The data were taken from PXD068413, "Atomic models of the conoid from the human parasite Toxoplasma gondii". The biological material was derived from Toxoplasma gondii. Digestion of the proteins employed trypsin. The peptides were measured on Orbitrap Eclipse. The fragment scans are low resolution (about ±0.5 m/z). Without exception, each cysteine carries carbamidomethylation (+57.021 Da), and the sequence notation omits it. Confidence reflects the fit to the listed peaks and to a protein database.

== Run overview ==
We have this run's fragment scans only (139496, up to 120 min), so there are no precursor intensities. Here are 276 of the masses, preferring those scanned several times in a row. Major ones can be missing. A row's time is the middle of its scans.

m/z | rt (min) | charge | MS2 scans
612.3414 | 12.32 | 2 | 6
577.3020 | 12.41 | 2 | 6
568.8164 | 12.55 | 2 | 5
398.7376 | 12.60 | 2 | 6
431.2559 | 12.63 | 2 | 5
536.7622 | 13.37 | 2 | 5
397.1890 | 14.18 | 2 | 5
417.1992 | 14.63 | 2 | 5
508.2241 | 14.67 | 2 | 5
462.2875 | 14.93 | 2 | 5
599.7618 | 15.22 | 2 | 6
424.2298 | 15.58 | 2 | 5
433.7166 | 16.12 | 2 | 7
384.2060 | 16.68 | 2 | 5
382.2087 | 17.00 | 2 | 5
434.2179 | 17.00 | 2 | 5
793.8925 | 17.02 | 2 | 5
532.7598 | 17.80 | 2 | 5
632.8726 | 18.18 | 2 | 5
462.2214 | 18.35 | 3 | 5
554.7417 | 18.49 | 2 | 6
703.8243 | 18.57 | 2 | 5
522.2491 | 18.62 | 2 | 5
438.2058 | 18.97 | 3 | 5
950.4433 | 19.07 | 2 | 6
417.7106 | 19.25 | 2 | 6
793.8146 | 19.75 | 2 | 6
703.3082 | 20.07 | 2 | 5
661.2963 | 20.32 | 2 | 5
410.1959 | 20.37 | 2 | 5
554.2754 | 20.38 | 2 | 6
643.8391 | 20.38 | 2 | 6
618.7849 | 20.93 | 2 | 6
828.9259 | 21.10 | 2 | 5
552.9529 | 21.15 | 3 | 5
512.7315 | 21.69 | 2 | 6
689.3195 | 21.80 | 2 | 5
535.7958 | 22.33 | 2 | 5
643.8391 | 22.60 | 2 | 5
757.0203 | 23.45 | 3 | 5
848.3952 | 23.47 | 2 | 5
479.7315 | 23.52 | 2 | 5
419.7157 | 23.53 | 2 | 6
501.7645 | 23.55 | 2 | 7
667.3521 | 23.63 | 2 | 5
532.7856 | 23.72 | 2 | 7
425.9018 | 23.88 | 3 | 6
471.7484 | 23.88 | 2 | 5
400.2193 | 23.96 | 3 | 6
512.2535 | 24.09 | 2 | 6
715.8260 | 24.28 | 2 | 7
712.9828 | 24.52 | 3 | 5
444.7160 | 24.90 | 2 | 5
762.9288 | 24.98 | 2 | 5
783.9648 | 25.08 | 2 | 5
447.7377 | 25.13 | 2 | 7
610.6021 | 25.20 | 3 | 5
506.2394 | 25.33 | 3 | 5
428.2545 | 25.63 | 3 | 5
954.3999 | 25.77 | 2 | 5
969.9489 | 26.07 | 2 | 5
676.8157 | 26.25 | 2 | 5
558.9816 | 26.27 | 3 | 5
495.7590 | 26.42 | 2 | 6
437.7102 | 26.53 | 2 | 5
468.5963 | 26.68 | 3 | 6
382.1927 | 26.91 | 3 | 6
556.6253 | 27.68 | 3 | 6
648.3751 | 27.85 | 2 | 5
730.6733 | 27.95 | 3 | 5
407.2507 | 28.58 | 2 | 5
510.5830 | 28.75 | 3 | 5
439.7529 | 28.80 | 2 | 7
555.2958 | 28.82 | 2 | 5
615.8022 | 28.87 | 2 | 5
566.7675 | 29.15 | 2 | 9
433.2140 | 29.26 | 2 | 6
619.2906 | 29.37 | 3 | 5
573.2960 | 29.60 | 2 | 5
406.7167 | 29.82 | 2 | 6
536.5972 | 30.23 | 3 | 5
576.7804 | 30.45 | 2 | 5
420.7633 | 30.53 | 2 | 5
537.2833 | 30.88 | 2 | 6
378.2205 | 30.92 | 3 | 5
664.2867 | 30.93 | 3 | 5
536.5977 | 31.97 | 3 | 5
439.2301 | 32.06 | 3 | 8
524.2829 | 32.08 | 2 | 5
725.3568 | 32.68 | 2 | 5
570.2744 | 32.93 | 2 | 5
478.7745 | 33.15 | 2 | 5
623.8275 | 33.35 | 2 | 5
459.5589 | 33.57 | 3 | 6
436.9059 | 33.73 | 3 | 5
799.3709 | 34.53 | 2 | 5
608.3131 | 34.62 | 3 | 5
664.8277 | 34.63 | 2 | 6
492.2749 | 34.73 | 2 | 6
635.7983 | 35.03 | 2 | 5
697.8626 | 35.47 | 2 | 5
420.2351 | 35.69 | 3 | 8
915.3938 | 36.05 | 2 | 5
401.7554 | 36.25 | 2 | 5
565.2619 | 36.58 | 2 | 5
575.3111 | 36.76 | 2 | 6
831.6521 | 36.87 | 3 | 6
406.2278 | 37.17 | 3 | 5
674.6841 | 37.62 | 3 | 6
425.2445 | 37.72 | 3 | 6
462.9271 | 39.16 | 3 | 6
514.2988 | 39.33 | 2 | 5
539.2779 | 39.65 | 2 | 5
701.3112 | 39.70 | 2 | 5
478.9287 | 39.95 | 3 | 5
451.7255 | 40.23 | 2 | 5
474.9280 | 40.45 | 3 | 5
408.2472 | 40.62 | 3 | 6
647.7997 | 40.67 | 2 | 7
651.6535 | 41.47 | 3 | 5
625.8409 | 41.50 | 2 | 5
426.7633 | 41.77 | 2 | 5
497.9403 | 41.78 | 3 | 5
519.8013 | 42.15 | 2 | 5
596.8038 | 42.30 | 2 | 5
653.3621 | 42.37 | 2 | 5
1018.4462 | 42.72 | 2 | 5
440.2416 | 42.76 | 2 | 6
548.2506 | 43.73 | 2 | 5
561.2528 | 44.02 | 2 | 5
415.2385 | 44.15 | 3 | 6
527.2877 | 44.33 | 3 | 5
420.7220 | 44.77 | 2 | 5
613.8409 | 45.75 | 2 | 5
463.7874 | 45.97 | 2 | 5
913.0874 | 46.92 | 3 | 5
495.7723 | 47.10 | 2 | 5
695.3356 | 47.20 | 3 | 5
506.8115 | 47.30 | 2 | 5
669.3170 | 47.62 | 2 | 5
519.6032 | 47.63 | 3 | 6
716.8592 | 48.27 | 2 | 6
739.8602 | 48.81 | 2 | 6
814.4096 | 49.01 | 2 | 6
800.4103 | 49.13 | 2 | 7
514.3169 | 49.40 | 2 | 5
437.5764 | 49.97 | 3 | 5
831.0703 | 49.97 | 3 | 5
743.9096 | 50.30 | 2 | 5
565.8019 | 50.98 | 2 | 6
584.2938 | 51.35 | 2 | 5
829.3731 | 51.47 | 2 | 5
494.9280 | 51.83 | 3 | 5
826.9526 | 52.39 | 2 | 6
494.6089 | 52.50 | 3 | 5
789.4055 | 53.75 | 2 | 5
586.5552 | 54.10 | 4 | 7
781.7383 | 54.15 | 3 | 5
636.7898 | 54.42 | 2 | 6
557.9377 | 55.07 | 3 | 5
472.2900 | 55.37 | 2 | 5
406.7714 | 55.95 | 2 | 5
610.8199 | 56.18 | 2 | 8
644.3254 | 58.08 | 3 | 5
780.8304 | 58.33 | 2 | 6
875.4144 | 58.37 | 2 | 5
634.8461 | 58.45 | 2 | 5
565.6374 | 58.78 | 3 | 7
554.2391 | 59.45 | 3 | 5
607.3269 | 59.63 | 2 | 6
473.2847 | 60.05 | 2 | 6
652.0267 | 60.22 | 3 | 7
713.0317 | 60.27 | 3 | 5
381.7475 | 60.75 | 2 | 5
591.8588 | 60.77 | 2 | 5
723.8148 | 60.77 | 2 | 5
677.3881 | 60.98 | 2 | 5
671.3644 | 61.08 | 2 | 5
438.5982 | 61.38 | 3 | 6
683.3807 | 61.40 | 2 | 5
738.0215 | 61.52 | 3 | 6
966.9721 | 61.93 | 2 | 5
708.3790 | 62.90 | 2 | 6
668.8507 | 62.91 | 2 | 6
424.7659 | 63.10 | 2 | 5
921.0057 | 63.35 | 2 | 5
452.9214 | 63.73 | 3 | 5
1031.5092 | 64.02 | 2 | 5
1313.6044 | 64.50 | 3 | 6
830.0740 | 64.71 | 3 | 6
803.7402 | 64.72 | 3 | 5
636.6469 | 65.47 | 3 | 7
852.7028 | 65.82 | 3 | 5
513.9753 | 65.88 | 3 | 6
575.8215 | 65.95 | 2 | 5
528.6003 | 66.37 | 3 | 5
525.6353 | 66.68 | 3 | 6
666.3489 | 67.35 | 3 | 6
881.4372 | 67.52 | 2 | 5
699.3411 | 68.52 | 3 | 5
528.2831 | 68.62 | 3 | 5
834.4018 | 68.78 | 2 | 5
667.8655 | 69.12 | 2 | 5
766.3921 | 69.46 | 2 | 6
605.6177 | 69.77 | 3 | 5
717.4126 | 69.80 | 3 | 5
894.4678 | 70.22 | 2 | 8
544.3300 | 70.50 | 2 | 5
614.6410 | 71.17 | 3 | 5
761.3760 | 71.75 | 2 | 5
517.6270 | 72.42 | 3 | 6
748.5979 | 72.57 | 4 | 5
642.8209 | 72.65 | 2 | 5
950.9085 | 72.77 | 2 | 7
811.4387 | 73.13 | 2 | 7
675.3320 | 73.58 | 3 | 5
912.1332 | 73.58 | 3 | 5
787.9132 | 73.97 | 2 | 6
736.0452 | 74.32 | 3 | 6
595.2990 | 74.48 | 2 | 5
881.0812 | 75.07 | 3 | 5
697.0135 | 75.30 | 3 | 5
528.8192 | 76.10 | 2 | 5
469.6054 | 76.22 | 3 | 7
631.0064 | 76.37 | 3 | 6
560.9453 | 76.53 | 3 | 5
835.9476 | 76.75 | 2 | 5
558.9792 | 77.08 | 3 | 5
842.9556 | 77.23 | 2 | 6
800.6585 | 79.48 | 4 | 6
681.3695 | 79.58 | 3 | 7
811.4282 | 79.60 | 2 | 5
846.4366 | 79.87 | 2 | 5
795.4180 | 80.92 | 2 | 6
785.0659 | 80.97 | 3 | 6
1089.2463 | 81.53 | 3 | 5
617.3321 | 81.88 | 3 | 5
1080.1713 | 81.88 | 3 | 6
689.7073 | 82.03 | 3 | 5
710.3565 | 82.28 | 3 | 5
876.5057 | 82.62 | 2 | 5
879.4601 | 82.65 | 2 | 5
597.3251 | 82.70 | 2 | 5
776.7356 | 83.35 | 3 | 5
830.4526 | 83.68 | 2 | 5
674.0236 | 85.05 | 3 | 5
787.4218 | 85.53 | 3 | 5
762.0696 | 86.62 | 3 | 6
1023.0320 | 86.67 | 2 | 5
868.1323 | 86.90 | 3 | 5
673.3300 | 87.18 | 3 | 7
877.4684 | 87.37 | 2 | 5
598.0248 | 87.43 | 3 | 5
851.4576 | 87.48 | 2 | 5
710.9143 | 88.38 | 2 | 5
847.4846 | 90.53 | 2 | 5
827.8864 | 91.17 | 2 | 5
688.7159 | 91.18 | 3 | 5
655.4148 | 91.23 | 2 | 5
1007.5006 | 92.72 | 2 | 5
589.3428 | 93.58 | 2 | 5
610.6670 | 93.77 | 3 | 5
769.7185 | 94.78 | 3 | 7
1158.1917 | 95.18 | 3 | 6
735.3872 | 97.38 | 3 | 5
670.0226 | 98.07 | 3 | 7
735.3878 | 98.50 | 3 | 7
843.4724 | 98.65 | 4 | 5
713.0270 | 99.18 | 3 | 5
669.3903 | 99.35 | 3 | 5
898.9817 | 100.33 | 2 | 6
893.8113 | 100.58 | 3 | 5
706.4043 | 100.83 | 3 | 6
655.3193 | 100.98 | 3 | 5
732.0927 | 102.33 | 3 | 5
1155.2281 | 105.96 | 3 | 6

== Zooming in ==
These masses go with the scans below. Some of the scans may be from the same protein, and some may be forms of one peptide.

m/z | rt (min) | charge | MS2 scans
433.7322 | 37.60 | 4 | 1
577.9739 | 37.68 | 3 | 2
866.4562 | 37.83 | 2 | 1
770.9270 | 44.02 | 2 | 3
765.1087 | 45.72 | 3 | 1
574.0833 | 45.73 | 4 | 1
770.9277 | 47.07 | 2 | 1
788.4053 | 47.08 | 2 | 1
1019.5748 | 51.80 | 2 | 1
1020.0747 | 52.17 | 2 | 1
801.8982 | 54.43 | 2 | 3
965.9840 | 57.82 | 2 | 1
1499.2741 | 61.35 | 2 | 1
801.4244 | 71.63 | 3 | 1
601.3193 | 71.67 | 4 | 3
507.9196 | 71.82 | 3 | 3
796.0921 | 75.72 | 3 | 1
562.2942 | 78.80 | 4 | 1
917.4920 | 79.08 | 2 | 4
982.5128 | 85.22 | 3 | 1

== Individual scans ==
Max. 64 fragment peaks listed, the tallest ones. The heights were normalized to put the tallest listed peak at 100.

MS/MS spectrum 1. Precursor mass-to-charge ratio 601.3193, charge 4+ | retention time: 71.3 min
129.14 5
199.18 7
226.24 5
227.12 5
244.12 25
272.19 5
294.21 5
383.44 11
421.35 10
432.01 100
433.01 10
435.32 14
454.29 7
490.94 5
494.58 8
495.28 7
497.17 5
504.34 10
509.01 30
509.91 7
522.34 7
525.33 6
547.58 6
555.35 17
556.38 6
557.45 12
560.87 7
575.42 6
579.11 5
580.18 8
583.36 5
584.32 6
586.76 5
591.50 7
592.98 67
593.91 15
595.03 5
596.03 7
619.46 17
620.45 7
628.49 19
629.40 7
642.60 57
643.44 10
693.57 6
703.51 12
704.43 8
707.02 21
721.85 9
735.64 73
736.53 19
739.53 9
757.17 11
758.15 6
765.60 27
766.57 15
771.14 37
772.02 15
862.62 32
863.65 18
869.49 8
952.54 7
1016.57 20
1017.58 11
Plausible peptides: {"REAEM[+15.9949]VHFPAVEGAPPLPTIPK": "99%"}
Annotation: y2-H2O+ = 226.24, y7++ = 383.44, y8++ = 432.01, b7++ = 435.32, b8++ = 509.01, y5+ = 555.35, y5+ iso1 = 556.38, b9++ = 557.45, b10++ = 592.98, b11++ = 642.60, b12++ = 707.02, b13++ = 735.64, y7+ = 765.60, y7+ iso1 = 766.57, b14++ = 771.14, y8+ = 862.62, y8+ iso1 = 863.65, b7+ = 869.49, b8+ = 1016.57, b8+ iso1 = 1017.58

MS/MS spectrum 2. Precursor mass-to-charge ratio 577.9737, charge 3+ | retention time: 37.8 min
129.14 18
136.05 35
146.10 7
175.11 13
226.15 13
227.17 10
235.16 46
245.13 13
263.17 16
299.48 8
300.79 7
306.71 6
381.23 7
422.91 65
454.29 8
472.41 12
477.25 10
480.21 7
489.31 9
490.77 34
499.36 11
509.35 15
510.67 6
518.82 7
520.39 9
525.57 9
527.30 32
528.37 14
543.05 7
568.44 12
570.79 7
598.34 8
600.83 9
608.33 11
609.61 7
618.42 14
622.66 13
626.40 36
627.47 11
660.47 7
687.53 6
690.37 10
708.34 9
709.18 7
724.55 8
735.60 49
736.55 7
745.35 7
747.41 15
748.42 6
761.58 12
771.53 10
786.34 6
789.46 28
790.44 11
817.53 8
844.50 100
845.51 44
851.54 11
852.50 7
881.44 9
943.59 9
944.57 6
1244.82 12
Plausible peptides: {"YVPKDSVVPEEWKR": "99%"}
Annotation: imm Y = 136.05, y1+ = 175.11, a2+ = 235.16, b2-H2O+ or y3++ = 245.13, b2+ = 263.17, y6++ = 422.91, y7++ = 472.41, y3+ = 489.31, y12+++ = 490.77, y4+ = 618.42, b11++ or y10++ = 622.66, b6+ = 690.37, y12++ = 735.60, y5+ = 747.41, y5+ iso1 = 748.42, b7+ = 789.46, b7+ iso1 = 790.44, y6+ = 844.50, y6+ iso1 = 845.51, y7+ = 943.59, y7+ iso1 = 944.57

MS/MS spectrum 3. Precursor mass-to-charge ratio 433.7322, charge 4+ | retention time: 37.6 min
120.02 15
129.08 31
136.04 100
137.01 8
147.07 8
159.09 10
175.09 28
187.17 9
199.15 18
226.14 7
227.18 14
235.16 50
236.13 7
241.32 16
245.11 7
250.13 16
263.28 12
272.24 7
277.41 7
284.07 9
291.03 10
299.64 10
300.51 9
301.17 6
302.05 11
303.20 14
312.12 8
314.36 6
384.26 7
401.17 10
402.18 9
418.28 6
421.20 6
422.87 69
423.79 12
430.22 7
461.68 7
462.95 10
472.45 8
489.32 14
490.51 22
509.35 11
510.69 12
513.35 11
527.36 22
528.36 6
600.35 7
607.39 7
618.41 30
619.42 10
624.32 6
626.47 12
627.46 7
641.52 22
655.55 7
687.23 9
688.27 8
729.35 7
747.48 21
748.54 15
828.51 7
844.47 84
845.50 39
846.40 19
Same neutral mass as scan 2, in a different charge state and at about the same time. Shared peaks include that scan's b2+, y1+, y3+, y4+, y5+, y6+ and y6++.
Plausible peptides: {"YVPKDSVVPEEWKR": "99%"}
Annotation: imm Y = 136.04, imm W = 159.09, y1+ = 175.09, a2+ = 235.16, b2+ = 263.28, y2+ = 303.20, y6++ = 422.87, y3+ = 489.32, y4-H2O+ = 600.35, y4+ = 618.41, y4+ iso1 = 619.42, y11++ = 687.23, y5-H2O+ = 729.35, y5+ = 747.48, y6+ = 844.47, y6+ iso1 = 845.50

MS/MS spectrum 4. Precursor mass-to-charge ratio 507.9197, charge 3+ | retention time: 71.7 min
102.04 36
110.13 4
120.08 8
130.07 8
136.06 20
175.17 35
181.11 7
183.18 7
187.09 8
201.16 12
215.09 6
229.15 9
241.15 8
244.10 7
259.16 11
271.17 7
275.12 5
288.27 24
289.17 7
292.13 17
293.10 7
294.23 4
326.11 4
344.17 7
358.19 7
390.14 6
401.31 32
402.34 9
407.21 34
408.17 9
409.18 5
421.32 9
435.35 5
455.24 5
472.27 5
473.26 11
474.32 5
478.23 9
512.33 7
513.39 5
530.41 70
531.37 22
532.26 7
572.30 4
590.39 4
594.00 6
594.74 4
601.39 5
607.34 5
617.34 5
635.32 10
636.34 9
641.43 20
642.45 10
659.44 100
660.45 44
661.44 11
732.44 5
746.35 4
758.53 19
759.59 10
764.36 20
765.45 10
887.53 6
Plausible peptides: {"YQDVEEVEEIIR": "99%"}
Annotation: imm Y = 136.06, y1+ = 175.17, y3++ = 201.16, b2-NH3+ = 275.12, y2+ = 288.27, b2+ = 292.13, b3-NH3+ = 390.14, y3+ = 401.31, y3+ iso1 = 402.34, b3+ = 407.21, b3+ iso1 = 408.17, y4-H2O+ = 512.33, y4+ = 530.41, y4+ iso1 = 531.37, b5-H2O+ = 617.34, b5+ = 635.32, y5-H2O+ = 641.43, y5+ = 659.44, y5+ iso1 = 660.45, b6-H2O+ = 746.35, y6+ = 758.53, y6+ iso1 = 759.59, b6+ = 764.36, b6+ iso1 = 765.45, y7+ = 887.53

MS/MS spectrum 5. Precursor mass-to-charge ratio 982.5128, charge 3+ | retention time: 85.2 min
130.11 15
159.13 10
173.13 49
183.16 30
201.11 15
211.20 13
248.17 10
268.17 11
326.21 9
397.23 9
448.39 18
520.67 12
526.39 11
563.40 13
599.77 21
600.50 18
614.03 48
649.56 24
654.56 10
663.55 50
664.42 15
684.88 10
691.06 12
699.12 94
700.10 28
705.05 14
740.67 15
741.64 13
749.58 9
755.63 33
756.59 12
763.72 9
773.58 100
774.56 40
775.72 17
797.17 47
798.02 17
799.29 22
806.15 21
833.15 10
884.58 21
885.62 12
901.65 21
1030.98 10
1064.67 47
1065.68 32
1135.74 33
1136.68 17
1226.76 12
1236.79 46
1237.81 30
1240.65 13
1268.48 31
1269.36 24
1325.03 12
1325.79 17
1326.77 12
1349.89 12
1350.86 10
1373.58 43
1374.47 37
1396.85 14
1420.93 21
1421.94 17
Plausible peptides: {"TVPIGEETERQWVAITAYQPIDTVTK": "99%"}
Annotation: imm W = 159.13, a2+ = 173.13, b2+ = 201.11, y2+ = 248.17, y4+ = 448.39, y5+ = 563.40, b13++ = 763.72, y7+ = 773.58, y7+ iso1 = 774.56, b14++ = 799.29, y8-NH3+ = 884.58, y8-NH3+ iso1 = 885.62, y8+ = 901.65, y9+ = 1064.67, y9+ iso1 = 1065.68, y10+ = 1135.74, y10+ iso1 = 1136.68, y11+ = 1236.79, y11+ iso1 = 1237.81, b11+ = 1240.65, y22++ = 1268.48, y23++ = 1325.03, y12+ = 1349.89, y12+ iso1 = 1350.86, y24++ = 1373.58, y13+ = 1420.93, y13+ iso1 = 1421.94

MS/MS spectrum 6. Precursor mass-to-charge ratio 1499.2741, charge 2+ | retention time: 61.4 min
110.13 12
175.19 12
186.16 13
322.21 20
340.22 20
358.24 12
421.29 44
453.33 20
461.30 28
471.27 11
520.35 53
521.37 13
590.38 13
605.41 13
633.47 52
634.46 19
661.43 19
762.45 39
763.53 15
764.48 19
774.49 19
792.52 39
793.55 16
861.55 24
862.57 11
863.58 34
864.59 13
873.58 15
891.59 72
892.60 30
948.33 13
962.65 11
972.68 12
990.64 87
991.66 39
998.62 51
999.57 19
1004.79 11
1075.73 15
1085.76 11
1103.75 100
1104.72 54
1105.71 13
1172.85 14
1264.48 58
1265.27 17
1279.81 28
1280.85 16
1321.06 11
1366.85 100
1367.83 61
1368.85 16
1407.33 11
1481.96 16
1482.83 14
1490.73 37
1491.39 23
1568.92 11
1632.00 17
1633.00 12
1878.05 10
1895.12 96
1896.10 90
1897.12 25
Plausible peptides: {"GQATLPSHVVLPQTSDSPAIHVTAEASQR": "99%"}
Annotation: imm H = 110.13, y1+ = 175.19, b2+ = 186.16, b4-H2O+ = 340.22, b4+ = 358.24, b5-H2O+ = 453.33, y4+ = 461.30, b5+ = 471.27, y5+ = 590.38, y6+ = 661.43, y7+ = 762.45, y7+ iso1 = 763.53, a8+ = 764.48, b8-H2O+ = 774.49, b8+ = 792.52, b8+ iso1 = 793.55, y8+ = 861.55, y8+ iso1 = 862.57, a9+ = 863.58, b9-H2O+ = 873.58, b9+ = 891.59, b9+ iso1 = 892.60, y18++ = 948.33, a10+ = 962.65, b10-H2O+ = 972.68, b10+ = 990.64, b10+ iso1 = 991.66, y9+ = 998.62, y9+ iso1 = 999.57, y19++ = 1004.79, a11+ = 1075.73, b11-H2O+ = 1085.76, b11+ = 1103.75, b11+ iso1 = 1104.72, y24++ = 1264.48, y12+ = 1279.81, y12+ iso1 = 1280.85, y25++ = 1321.06, y13+ = 1366.85, y13+ iso1 = 1367.83, y14+ = 1481.96, y14+ iso1 = 1482.83, precursor-H2O++ = 1490.73, y15+ = 1568.92, b16+ = 1632.00, b16+ iso1 = 1633.00, y18-NH3+ = 1878.05, y18+ = 1895.12, y18+ iso1 = 1896.10

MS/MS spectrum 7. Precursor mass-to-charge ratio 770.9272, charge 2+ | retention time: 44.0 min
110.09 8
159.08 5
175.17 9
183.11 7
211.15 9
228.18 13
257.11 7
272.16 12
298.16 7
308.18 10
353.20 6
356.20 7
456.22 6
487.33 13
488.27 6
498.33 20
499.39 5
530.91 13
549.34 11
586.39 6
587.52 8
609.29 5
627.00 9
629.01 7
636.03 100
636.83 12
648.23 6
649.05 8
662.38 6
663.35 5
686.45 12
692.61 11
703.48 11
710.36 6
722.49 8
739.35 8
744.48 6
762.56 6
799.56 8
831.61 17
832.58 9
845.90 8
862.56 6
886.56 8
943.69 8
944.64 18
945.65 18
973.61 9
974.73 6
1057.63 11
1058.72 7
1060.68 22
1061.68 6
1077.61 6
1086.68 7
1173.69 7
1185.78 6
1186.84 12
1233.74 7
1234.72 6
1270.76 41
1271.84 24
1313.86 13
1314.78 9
Plausible peptides: {"VQQQIIQQQ[+0.9840]LSAR": "60%", "VQQQIIQQ[+0.9840]QLSAR": "35%"}
Annotation (first sequence): y1+ = 175.17, b2-NH3+ = 211.15, b2+ = 228.18, b3+ = 356.20, y6-NH3+ = 686.45, y6+ = 703.48, b6+ = 710.36, y7+ = 831.61, y7+ iso1 = 832.58, y8+ = 944.64, y9+ = 1057.63, y9+ iso1 = 1058.72, b9-H2O+ = 1077.61, y10+ = 1185.78, y11+ = 1313.86, y11+ iso1 = 1314.78

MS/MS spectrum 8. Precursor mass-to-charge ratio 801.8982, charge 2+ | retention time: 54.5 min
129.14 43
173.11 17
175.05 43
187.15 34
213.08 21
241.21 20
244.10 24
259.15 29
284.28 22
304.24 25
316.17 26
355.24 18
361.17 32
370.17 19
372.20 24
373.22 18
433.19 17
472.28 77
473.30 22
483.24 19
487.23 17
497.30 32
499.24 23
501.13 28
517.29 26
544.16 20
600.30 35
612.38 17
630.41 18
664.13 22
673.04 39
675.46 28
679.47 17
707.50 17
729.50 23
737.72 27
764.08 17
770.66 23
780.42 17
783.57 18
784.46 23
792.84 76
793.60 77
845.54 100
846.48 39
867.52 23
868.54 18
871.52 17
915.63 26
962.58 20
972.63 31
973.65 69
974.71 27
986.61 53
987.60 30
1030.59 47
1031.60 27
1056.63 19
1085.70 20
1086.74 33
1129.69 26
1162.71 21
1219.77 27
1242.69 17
Plausible peptides: {"EEEELKGLLEEER": "99%"}
Annotation: y1+ = 175.05, b2-H2O+ = 241.21, b2+ = 259.15, y2+ = 304.24, b3-H2O+ = 370.17, y3+ = 433.19, b4-H2O+ = 499.24, b4+ = 517.29, y9++ = 544.16, b5-H2O+ = 612.38, b5+ = 630.41, y11++ = 673.04, y5+ = 675.46, y12++ = 737.72, precursor-H2O++ = 792.84, y7+ = 845.54, y7+ iso1 = 846.48, y8+ = 973.65, y8+ iso1 = 974.71, y9+ = 1086.74

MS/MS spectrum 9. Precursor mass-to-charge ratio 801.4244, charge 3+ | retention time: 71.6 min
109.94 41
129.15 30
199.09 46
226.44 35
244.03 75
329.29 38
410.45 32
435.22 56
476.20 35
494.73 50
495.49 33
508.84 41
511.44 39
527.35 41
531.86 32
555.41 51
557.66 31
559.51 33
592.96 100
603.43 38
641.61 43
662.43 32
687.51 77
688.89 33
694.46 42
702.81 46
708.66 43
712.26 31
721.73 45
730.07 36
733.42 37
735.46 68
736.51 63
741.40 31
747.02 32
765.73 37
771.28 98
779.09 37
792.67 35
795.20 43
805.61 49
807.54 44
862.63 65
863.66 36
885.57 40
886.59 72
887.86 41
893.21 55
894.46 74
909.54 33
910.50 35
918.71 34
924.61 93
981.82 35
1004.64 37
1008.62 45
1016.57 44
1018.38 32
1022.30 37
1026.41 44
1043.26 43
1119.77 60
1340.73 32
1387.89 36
The same neutral mass as scan 1, in a different charge state and at about the same time. The peaks in common include scan 1's b8+, b8++, b10++, b13++, b14++, y5+ and y8+.
Plausible peptides: {"REAEM[+15.9949]VHFPAVEGAPPLPTIPK": "99%"}
Annotation: a1+ or y1-H2O+ = 129.15, a3+ = 329.29, b8++ = 508.84, y5+ = 555.41, b10++ = 592.96, b13++ = 735.46, b14++ = 771.28, y8+ = 862.63, y8+ iso1 = 863.66, y17++ = 885.57, b17++ = 924.61, b8+ = 1016.57, y11+ = 1119.77

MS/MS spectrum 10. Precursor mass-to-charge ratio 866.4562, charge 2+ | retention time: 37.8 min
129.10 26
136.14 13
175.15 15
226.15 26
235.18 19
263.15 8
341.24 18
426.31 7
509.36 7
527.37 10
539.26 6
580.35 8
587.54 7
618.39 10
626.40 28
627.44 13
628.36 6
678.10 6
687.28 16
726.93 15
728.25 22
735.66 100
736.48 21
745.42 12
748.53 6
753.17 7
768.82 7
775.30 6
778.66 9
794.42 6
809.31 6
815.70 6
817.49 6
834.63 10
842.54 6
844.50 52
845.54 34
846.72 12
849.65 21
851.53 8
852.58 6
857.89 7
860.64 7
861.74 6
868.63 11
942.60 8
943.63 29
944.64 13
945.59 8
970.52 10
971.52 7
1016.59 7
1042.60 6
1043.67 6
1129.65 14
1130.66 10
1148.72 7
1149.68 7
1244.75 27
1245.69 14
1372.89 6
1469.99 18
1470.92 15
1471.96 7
The same neutral mass as scan 2, in a different charge state and at about the same time. The peaks in common include that scan's b2+, y1+, y4+, y6+, y7+ and y12++.
Plausible peptides: {"YVPKDSVVPEEWKR": "99%"}
Annotation: y1+ = 175.15, a2+ = 235.18, b2+ = 263.15, y4+ = 618.39, y11-H2O++ = 678.10, y11++ = 687.28, y12++ = 735.66, y6+ = 844.50, y6+ iso1 = 845.54, a8+ = 860.64, y7+ = 943.63, y7+ iso1 = 944.64, y8+ = 1042.60, y9+ = 1129.65, y9+ iso1 = 1130.66, y10+ = 1244.75, y10+ iso1 = 1245.69, y11+ = 1372.89, y12+ = 1469.99, y12+ iso1 = 1470.92

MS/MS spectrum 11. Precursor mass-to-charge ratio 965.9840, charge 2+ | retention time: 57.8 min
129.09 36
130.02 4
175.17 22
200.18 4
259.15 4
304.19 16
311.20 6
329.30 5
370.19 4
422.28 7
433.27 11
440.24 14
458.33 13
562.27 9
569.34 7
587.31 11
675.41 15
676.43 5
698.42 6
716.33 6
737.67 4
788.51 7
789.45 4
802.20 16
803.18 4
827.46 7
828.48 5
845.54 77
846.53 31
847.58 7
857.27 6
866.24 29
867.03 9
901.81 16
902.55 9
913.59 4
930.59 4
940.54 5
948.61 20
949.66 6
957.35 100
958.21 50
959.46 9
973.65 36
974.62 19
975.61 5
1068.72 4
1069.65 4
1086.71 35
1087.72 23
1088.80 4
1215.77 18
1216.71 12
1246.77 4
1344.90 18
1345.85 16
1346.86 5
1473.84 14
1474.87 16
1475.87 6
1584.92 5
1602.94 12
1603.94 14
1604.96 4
Compared with scan 8, the neutral mass is about 328.17 Da heavier. Shared peaks include scan 8's y1+, y2+, y3+, y5+, y7+, y8+, y9+ and y12++. Shifted by that mass: that scan's b2+ to 587.31 (b5+ here).
Plausible peptides: {"EAKEEEELKGLLEEER": "99%"}
Annotation: y1+ = 175.17, y2+ = 304.19, b3-H2O+ = 311.20, b3+ = 329.30, y3+ = 433.27, b4-H2O+ = 440.24, b4+ = 458.33, y4+ = 562.27, b5-H2O+ = 569.34, b5+ = 587.31, y5+ = 675.41, y5+ iso1 = 676.43, b6-H2O+ = 698.42, b6+ = 716.33, y12++ = 737.67, y6+ = 788.51, y6+ iso1 = 789.45, y13++ = 802.20, b7-H2O+ = 827.46, y7+ = 845.54, y7+ iso1 = 846.53, y14++ = 866.24, y15++ = 901.81, a8+ = 930.59, b8-H2O+ = 940.54, precursor-H2O++ = 957.35, y8+ = 973.65, y8+ iso1 = 974.62, y9+ = 1086.71, y9+ iso1 = 1087.72, y10+ = 1215.77, y10+ iso1 = 1216.71, y11+ = 1344.90, y11+ iso1 = 1345.85, y12+ = 1473.84, y12+ iso1 = 1474.87, y13-H2O+ = 1584.92, y13+ = 1602.94, y13+ iso1 = 1603.94

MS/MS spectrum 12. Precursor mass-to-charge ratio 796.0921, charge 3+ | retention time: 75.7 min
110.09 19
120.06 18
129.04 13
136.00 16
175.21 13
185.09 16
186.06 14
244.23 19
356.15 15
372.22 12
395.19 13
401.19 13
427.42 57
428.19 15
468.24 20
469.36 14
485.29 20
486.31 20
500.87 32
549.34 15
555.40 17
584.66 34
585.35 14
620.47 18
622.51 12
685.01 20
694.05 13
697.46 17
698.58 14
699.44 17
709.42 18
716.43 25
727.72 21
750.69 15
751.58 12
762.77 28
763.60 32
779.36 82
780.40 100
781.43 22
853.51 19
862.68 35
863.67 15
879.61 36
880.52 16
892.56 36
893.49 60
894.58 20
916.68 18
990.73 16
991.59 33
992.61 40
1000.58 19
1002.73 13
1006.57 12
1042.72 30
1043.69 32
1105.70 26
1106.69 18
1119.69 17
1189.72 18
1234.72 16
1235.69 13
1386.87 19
Relative to scan 1, this peptide measures about 15.99 Da lighter. Shared peaks include scan 1's y5+ and y8+. Shifted by that mass, divided by the ion's charge: that scan's b7+ to 853.51, b7++ to 427.42, b8+ to 1000.58, b8++ to 500.87, b9++ to 549.34.
Plausible peptides: {"REAEMVHFPAVEGAPPLPTIPK": "99%"}
Annotation: imm H = 110.09, imm F = 120.06, a1+ or y1-H2O+ = 129.04, y2+ = 244.23, b7++ = 427.42, b4-H2O+ = 468.24, b4+ = 486.31, b8++ = 500.87, b9++ = 549.34, y5+ = 555.40, y14++ = 694.05, b6+ = 716.43, b13++ = 727.72, b7+ = 853.51, y8+ = 862.68, y8+ iso1 = 863.67, b17++ or y9-NH3+ = 916.68, y10+ = 990.73, b8+ = 1000.58, b19-H2O++ or y19-H2O++ = 1006.57, y11+ = 1119.69, y14+ = 1386.87

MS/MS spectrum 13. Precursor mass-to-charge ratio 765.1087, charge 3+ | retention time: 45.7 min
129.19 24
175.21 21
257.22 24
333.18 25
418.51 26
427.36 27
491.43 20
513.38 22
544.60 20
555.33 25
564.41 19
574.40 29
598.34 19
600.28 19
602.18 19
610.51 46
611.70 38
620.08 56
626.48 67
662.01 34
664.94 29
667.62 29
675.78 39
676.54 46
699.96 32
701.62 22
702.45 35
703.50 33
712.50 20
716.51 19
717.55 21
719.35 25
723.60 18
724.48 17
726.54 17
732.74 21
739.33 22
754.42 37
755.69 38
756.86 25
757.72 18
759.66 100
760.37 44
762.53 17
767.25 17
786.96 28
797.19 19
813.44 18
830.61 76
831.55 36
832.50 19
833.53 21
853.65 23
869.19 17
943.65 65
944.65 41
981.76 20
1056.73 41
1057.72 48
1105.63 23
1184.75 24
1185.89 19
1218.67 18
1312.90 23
Plausible peptides: {"VREQIKVQQQIIQQQLSAR": "99%"}
Annotation: y1+ = 175.21, b4++ = 257.22, y3+ = 333.18, b7++ = 427.36, b8++ = 491.43, b4+ = 513.38, b9++ = 555.33, y5+ = 574.40, b10-H2O++ = 610.51, b5+ = 626.48, b11++ = 675.78, y6+ = 702.45, b12-H2O++ = 723.60, b12++ = 732.74, b6+ = 754.42, y7+ = 830.61, y7+ iso1 = 831.55, b7+ = 853.65, y8+ = 943.65, y8+ iso1 = 944.65, y9+ = 1056.73, y10+ = 1184.75, y10+ iso1 = 1185.89, y11+ = 1312.90

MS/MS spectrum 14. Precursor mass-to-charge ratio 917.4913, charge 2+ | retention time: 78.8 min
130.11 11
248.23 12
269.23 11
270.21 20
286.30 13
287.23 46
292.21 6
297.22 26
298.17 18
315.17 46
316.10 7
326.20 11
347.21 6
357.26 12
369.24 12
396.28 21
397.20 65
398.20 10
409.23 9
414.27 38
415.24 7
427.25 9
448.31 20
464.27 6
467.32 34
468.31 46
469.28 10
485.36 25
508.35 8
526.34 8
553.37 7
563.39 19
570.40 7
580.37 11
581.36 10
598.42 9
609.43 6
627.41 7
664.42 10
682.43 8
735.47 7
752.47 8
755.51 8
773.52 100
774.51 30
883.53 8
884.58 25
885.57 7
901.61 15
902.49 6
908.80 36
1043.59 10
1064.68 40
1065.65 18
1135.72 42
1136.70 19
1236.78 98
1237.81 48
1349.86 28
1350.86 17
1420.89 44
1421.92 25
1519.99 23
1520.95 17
Against scan 5, this peptide measures about 1111.55 Da lighter. Recurring here: that scan's y5+, y7+, y8+, y9+, y10+, y11+, y12+ and y13+.
Plausible peptides: {"QWVAITAYQPIDTVTK": "99%"}
Annotation: y1-NH3+ = 130.11, y2+ = 248.23, a2+ = 287.23, b2-H2O+ = 297.22, b2+ = 315.17, y3+ = 347.21, b3-H2O+ = 396.28, b3-NH3+ = 397.20, b3-NH3+ iso1 = 398.20, b3+ = 414.27, b3+ iso1 = 415.24, y4+ = 448.31, b4-H2O+ = 467.32, b4-NH3+ = 468.31, b4-NH3+ iso1 = 469.28, b4+ = 485.36, y5+ = 563.39, a5+ = 570.40, b5-H2O+ = 580.37, b5+ = 598.42, b6-NH3+ = 682.43, b7-H2O+ = 752.47, y7-H2O+ = 755.51, y7+ = 773.52, y7+ iso1 = 774.51, y8-H2O+ = 883.53, y8-NH3+ = 884.58, y8-NH3+ iso1 = 885.57, y8+ = 901.61, y8+ iso1 = 902.49, precursor-H2O++ = 908.80, b9-H2O+ = 1043.59, y9+ = 1064.68, y9+ iso1 = 1065.65, y10+ = 1135.72, y10+ iso1 = 1136.70, y11+ = 1236.78, y11+ iso1 = 1237.81, y12+ = 1349.86, y12+ iso1 = 1350.86, y13+ = 1420.89, y13+ iso1 = 1421.92, y14+ = 1519.99, y14+ iso1 = 1520.95

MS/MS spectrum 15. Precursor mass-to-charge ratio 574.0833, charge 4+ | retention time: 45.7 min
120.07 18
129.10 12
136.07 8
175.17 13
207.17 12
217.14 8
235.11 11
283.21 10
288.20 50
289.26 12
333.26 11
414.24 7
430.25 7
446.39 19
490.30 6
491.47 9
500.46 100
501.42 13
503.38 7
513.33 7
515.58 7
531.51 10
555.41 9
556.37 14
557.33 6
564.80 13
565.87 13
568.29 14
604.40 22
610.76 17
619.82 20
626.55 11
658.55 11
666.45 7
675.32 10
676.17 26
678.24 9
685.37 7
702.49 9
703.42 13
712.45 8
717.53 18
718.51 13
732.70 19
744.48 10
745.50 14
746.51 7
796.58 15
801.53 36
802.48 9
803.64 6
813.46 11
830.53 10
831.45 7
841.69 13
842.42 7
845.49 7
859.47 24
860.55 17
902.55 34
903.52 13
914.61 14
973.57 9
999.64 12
The same neutral mass as scan 13, at another charge and at about the same time. The peaks in common include that scan's b8++, b9++, b11++, b12++, y1+, y3+, y6+ and y7+.
Plausible peptides: {"VREQIKVQQQIIQQQLSAR": "99%"}
Annotation: y1+ = 175.17, y3+ = 333.26, y4+ = 446.39, b8++ = 491.47, b4+ = 513.33, b13+++ = 531.51, b9++ = 555.41, y5-H2O+ = 556.37, b10++ = 619.82, b5+ = 626.55, b11++ = 676.17, y6-NH3+ = 685.37, y6+ = 702.49, b12++ = 732.70, b13++ = 796.58, y7-NH3+ = 813.46, y7+ = 830.53, y7+ iso1 = 831.45

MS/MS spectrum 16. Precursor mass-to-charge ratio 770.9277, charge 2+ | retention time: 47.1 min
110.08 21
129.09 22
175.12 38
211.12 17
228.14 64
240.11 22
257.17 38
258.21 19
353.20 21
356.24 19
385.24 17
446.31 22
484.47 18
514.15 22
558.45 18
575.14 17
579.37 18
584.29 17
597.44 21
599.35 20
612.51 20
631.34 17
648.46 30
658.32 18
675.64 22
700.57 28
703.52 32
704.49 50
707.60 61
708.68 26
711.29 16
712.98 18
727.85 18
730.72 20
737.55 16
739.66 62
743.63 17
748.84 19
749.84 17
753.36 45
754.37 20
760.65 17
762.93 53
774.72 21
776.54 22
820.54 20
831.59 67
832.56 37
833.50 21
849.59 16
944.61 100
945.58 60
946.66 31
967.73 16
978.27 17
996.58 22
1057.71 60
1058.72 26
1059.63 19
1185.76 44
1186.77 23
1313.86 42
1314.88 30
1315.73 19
Plausible peptides: {"VQQQIIQQQ[+0.9840]LSAR": "90%", "VQQQIIQQ[+0.9840]QLSAR": "10%"}
Annotation (first sequence): y1+ = 175.12, b2-NH3+ = 211.12, b2+ = 228.14, b3+ = 356.24, y4+ = 446.31, b4+ = 484.47, y5-NH3+ = 558.45, b5-H2O+ = 579.37, b5+ = 597.44, y6+ = 703.52, b7-H2O+ = 820.54, y7+ = 831.59, y7+ iso1 = 832.56, y8+ = 944.61, y8+ iso1 = 945.58, y9+ = 1057.71, y9+ iso1 = 1058.72, y10+ = 1185.76, y10+ iso1 = 1186.77, y11+ = 1313.86, y11+ iso1 = 1314.88

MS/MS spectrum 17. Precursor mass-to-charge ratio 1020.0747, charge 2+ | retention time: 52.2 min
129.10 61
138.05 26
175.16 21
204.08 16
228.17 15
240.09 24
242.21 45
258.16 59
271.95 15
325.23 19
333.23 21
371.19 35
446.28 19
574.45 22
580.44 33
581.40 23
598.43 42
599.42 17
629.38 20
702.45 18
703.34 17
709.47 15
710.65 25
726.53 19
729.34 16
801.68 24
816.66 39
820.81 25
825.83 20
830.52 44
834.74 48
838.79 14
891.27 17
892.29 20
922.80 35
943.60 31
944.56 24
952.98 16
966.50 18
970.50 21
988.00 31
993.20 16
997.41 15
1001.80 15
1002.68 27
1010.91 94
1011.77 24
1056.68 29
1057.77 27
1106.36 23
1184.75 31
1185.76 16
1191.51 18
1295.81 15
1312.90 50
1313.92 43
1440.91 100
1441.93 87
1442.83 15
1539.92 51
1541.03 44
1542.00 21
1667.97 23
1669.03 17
Plausible peptides: {"EQIKVQQQIIQQQLSAR via the M+1 peak": "99%"}
Annotation: y1+ = 175.16, y2-H2O+ = 228.17, b2-H2O+ = 240.09, b2+ = 258.16, y3+ = 333.23, b3+ = 371.19, y4+ = 446.28, y5+ = 574.45, b5-H2O+ = 580.44, b5+ = 598.43, b5+ iso1 = 599.42, y6+ = 702.45, b6-NH3+ = 709.47, b6+ = 726.53, y7+ = 830.52, y14++ = 834.74, y15++ = 891.27, y8+ = 943.60, precursor-H2O++ = 1010.91, y9+ = 1056.68, y10+ = 1184.75, y10+ iso1 = 1185.76, y11-NH3+ = 1295.81, y11+ = 1312.90, y11+ iso1 = 1313.92, y12+ = 1440.91, y12+ iso1 = 1441.93, y13+ = 1539.92, y13+ iso1 = 1541.03, y14+ = 1667.97, y14+ iso1 = 1669.03

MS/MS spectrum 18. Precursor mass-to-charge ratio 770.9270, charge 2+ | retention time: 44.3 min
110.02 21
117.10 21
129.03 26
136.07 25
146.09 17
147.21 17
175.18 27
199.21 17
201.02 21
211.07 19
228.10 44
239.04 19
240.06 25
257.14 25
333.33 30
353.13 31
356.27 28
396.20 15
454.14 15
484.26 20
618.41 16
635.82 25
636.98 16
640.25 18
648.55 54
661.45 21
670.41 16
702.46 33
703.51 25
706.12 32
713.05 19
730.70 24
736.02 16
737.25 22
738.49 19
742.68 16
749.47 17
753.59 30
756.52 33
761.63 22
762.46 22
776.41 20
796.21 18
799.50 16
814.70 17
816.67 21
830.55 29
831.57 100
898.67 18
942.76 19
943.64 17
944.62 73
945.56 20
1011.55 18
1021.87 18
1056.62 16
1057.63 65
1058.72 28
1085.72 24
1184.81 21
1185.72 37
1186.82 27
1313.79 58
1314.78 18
Plausible peptides: {"VQQQIIQ[+0.9840]QQLSAR": "40%", "VQQQIIQQ[+0.9840]QLSAR": "30%", "VQQQIIQQQ[+0.9840]LSAR": "25%"}
Annotation (first sequence): y1+ = 175.18, b2+ = 228.10, y3+ = 333.33, b3+ = 356.27, b4+ = 484.26, y6+ = 702.46, y7+ = 831.57, y8+ = 944.62, y8+ iso1 = 945.56, y9+ = 1057.63, y9+ iso1 = 1058.72, y10+ = 1185.72, y10+ iso1 = 1186.82, y11+ = 1313.79, y11+ iso1 = 1314.78

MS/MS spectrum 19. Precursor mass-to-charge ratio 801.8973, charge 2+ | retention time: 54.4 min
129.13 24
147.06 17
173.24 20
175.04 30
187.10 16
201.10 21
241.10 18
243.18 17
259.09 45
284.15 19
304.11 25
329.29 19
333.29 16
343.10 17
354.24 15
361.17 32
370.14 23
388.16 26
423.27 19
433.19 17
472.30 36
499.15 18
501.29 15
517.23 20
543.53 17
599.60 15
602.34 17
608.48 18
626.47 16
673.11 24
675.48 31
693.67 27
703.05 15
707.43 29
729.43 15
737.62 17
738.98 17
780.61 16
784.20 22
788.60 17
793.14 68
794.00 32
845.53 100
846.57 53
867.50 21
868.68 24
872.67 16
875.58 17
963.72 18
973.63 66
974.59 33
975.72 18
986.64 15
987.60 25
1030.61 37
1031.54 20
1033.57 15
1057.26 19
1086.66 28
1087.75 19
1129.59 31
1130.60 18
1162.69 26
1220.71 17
Same precursor as scan 8 and at about the same time. Shared peaks include that scan's y2+, y3+, y5+, y7+, y8+, y9+, y11++ and y12++.
Plausible peptides: {"EEEELKGLLEEER": "99%"}
Annotation: y1+ = 175.04, b2-H2O+ = 241.10, b2+ = 259.09, y2+ = 304.11, b3-H2O+ = 370.14, b3+ = 388.16, y7++ = 423.27, y3+ = 433.19, b4-H2O+ = 499.15, b4+ = 517.23, a5+ = 602.34, y10++ = 608.48, y11++ = 673.11, y5+ = 675.48, y12++ = 737.62, y6+ = 788.60, precursor-H2O++ = 793.14, y7+ = 845.53, y7+ iso1 = 846.57, y8+ = 973.63, y8+ iso1 = 974.59, y9+ = 1086.66, y9+ iso1 = 1087.75

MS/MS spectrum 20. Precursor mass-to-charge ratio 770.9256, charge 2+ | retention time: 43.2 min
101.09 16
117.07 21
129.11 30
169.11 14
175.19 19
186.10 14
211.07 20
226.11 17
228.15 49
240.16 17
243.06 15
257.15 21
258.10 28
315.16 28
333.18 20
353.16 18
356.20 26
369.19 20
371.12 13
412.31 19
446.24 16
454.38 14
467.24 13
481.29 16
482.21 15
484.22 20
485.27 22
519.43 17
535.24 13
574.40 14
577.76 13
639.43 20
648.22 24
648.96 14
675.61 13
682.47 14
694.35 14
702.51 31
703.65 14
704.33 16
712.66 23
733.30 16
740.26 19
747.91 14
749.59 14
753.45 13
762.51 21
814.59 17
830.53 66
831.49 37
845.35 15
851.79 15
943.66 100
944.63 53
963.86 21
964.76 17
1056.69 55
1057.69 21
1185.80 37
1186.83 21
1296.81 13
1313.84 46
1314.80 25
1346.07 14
The same precursor as scan 16, but 4 min earlier. A modification may sit on another residue here, which would move the fragments between the two sites. Recurring here: that scan's b2+, b3+, y1+, y4+, y10+ and y11+.
Plausible peptides: {"VQQQ[+0.9840]IIQQQLSAR": "70%", "VQQQIIQ[+0.9840]QQLSAR": "15%", "VQQQIIQQ[+0.9840]QLSAR": "10%"}
Annotation (first sequence): y1+ = 175.19, b2+ = 228.15, y3+ = 333.18, b3+ = 356.20, y4+ = 446.24, b4-H2O+ = 467.24, b4+ = 485.27, y5+ = 574.40, b6-NH3+ = 694.35, y6+ = 702.51, y6+ iso1 = 703.65, y7+ = 830.53, y7+ iso1 = 831.49, y8+ = 943.66, y8+ iso1 = 944.63, y9+ = 1056.69, y9+ iso1 = 1057.69, y10+ = 1185.80, y10+ iso1 = 1186.83, y11-NH3+ = 1296.81, y11+ = 1313.84, y11+ iso1 = 1314.80

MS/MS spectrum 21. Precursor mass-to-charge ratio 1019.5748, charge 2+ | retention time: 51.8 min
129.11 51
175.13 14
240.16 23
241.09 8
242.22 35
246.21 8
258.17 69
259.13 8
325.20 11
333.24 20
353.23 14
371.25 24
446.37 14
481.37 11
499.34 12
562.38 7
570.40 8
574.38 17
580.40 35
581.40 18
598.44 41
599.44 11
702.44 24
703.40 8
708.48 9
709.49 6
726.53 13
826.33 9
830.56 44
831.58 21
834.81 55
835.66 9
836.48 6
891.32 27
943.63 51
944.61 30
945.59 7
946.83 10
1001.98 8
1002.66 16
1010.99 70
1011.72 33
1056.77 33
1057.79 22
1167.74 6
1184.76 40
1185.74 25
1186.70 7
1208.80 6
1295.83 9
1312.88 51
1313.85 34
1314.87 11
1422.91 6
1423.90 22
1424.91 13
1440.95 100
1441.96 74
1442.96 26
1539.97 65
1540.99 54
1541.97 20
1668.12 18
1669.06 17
Compared with scan 15, the neutral mass is about 255.17 Da lighter. The peaks in common include scan 15's y1+, y3+, y4+, y6+ and y7+. Moved by the same mass: scan 15's b4+ to 258.17 (b2+ here), b5+ to 371.25 (b3+ here).
Plausible peptides: {"EQIKVQQQIIQQQLSAR": "99%"}
Annotation: y1+ = 175.13, b2-H2O+ = 240.16, y2+ = 246.21, b2+ = 258.17, y3+ = 333.24, b3-H2O+ = 353.23, b3+ = 371.25, y4+ = 446.37, b4-H2O+ = 481.37, b4+ = 499.34, a5+ = 570.40, y5+ = 574.38, b5-H2O+ = 580.40, b5+ = 598.44, b5+ iso1 = 599.44, y6+ = 702.44, y6+ iso1 = 703.40, b6-H2O+ = 708.48, b6+ = 726.53, y7+ = 830.56, y7+ iso1 = 831.58, y14++ = 834.81, y15++ = 891.32, y8+ = 943.63, y8+ iso1 = 944.61, precursor-H2O++ = 1010.99, y9+ = 1056.77, y9+ iso1 = 1057.79, y10-NH3+ = 1167.74, y10+ = 1184.76, y10+ iso1 = 1185.74, b10+ = 1208.80, y11-NH3+ = 1295.83, y11+ = 1312.88, y11+ iso1 = 1313.85, y12-H2O+ = 1422.91, y12-NH3+ = 1423.90, y12-NH3+ iso1 = 1424.91, y12+ = 1440.95, y12+ iso1 = 1441.96, y13+ = 1539.97, y13+ iso1 = 1540.99, y14+ = 1668.12, y14+ iso1 = 1669.06

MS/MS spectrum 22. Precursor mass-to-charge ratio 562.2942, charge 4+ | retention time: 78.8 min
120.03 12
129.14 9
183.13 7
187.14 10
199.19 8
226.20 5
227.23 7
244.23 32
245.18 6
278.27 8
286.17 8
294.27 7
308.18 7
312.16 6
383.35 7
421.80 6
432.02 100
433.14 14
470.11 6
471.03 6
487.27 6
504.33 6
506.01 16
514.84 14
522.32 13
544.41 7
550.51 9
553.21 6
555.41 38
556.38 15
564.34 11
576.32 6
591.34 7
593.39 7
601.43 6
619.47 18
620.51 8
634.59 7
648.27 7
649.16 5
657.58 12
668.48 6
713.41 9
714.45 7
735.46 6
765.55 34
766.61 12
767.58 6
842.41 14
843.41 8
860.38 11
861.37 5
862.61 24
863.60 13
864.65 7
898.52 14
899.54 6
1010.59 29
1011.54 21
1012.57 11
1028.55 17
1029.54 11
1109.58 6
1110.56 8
Compared with scan 1, the neutral mass is about 156.10 Da lighter. The peaks in common include scan 1's y5+, y7+, y7++, y8+ and y8++. Shifted by that mass, divided by the ion's charge: that scan's b7+ to 713.41 (b6+ here), b8+ to 860.38 (b7+ here), b10++ to 514.84 (b9++ here), b11++ to 564.34 (b10++ here), b13++ to 657.58 (b12++ here).
Plausible peptides: {"EAEM[+15.9949]VHFPAVEGAPPLPTIPK": "99%"}
Annotation: imm F = 120.03, y1-H2O+ = 129.14, b2-H2O+ = 183.13, y2-H2O+ = 226.20, y2-NH3+ = 227.23, y2+ = 244.23, y5++ = 278.27, b3-H2O+ = 312.16, y7++ = 383.35, y8++ = 432.02, b9++ = 514.84, y5+ = 555.41, y5+ iso1 = 556.38, b10++ = 564.34, b5+ = 576.32, b12++ = 657.58, y6+ = 668.48, b6+ = 713.41, y7+ = 765.55, y7+ iso1 = 766.61, b7-H2O+ = 842.41, b7-H2O+ iso1 = 843.41, b7+ = 860.38, b7+ iso1 = 861.37, y8+ = 862.61, y8+ iso1 = 863.60, b9-H2O+ = 1010.59, b9-H2O+ iso1 = 1011.54, b9+ = 1028.55, b9+ iso1 = 1029.54, b10-H2O+ = 1109.58

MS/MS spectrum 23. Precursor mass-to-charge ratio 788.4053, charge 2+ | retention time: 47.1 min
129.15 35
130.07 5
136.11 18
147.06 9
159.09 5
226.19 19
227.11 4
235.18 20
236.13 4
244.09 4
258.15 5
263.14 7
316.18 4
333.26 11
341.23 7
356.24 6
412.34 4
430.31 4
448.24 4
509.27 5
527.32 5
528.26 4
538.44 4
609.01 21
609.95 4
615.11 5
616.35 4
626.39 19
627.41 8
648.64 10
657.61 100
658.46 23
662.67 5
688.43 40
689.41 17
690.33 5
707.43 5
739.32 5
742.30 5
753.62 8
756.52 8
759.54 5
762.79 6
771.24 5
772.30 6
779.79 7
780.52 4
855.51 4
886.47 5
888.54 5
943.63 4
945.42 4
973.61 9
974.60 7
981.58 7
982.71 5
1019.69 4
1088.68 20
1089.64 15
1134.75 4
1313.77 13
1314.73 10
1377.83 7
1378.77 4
Relative to scan 10, the neutral mass is about 156.10 Da lighter. Shared peaks include that scan's b2+. Shifted by that mass, divided by the ion's charge: that scan's y6+ to 688.43 (y5+ here), y8+ to 886.47 (y7+ here), y9+ to 973.61 (y8+ here), y10+ to 1088.68 (y9+ here), y11++ to 609.01 (y10++ here).
Plausible peptides: {"YVPKDSVVPEEWK": "99%"}
Annotation: y1-H2O+ = 129.15, y1+ = 147.06, imm W = 159.09, a2+ = 235.18, b2+ = 263.14, y2-NH3+ = 316.18, y2+ = 333.26, y10++ = 609.01, y11-H2O++ = 648.64, y11++ = 657.61, y5+ = 688.43, y5+ iso1 = 689.41, y7+ = 886.47, b8+ = 888.54, y8+ = 973.61, y8+ iso1 = 974.60, y9+ = 1088.68, y9+ iso1 = 1089.64, y11+ = 1313.77, y11+ iso1 = 1314.73

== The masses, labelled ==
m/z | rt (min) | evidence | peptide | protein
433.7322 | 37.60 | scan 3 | YVPKDSVVPEEWKR | ALV1
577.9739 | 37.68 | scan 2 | YVPKDSVVPEEWKR | ALV1
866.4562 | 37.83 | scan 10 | YVPKDSVVPEEWKR | ALV1
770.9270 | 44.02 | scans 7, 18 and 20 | VQQQ[+0.9840]IIQQQLSAR (site uncertain) | ALV1
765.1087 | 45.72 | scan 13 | VREQIKVQQQIIQQQLSAR | ALV1
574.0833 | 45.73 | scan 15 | VREQIKVQQQIIQQQLSAR | ALV1
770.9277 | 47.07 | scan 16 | VQQQIIQQQ[+0.9840]LSAR (site uncertain) | ALV1
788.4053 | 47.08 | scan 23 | YVPKDSVVPEEWK | ALV1
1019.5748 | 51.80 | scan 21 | EQIKVQQQIIQQQLSAR | ALV1
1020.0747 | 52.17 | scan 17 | EQIKVQQQIIQQQLSAR via the M+1 peak | ALV1
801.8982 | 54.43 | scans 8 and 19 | EEEELKGLLEEER | ALV1
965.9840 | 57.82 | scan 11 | EAKEEEELKGLLEEER | ALV1
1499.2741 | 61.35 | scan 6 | GQATLPSHVVLPQTSDSPAIHVTAEASQR | ALV1
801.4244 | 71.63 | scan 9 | REAEM[+15.9949]VHFPAVEGAPPLPTIPK | ALV1
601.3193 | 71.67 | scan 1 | REAEM[+15.9949]VHFPAVEGAPPLPTIPK | ALV1
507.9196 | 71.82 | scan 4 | YQDVEEVEEIIR | ALV1
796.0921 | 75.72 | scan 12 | REAEMVHFPAVEGAPPLPTIPK | ALV1
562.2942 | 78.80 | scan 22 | EAEM[+15.9949]VHFPAVEGAPPLPTIPK | ALV1
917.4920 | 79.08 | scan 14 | QWVAITAYQPIDTVTK | ALV1
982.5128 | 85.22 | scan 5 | TVPIGEETERQWVAITAYQPIDTVTK | ALV1

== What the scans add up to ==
- Scans 1, 2, 3, 4, 5, 6, 7, 8, 9, 10, 11, 12, 13, 14, 15, 16, 17, 18, 19, 20, 21, 22 and 23: 13 peptides of Alveolin domain containing intermediate filament IMC1 (ALV1, A0A125YFV7). These scans cover residues 21-49, 80-105, 202-227, 243-258, 265-283 and 294-315 of its 609 residues.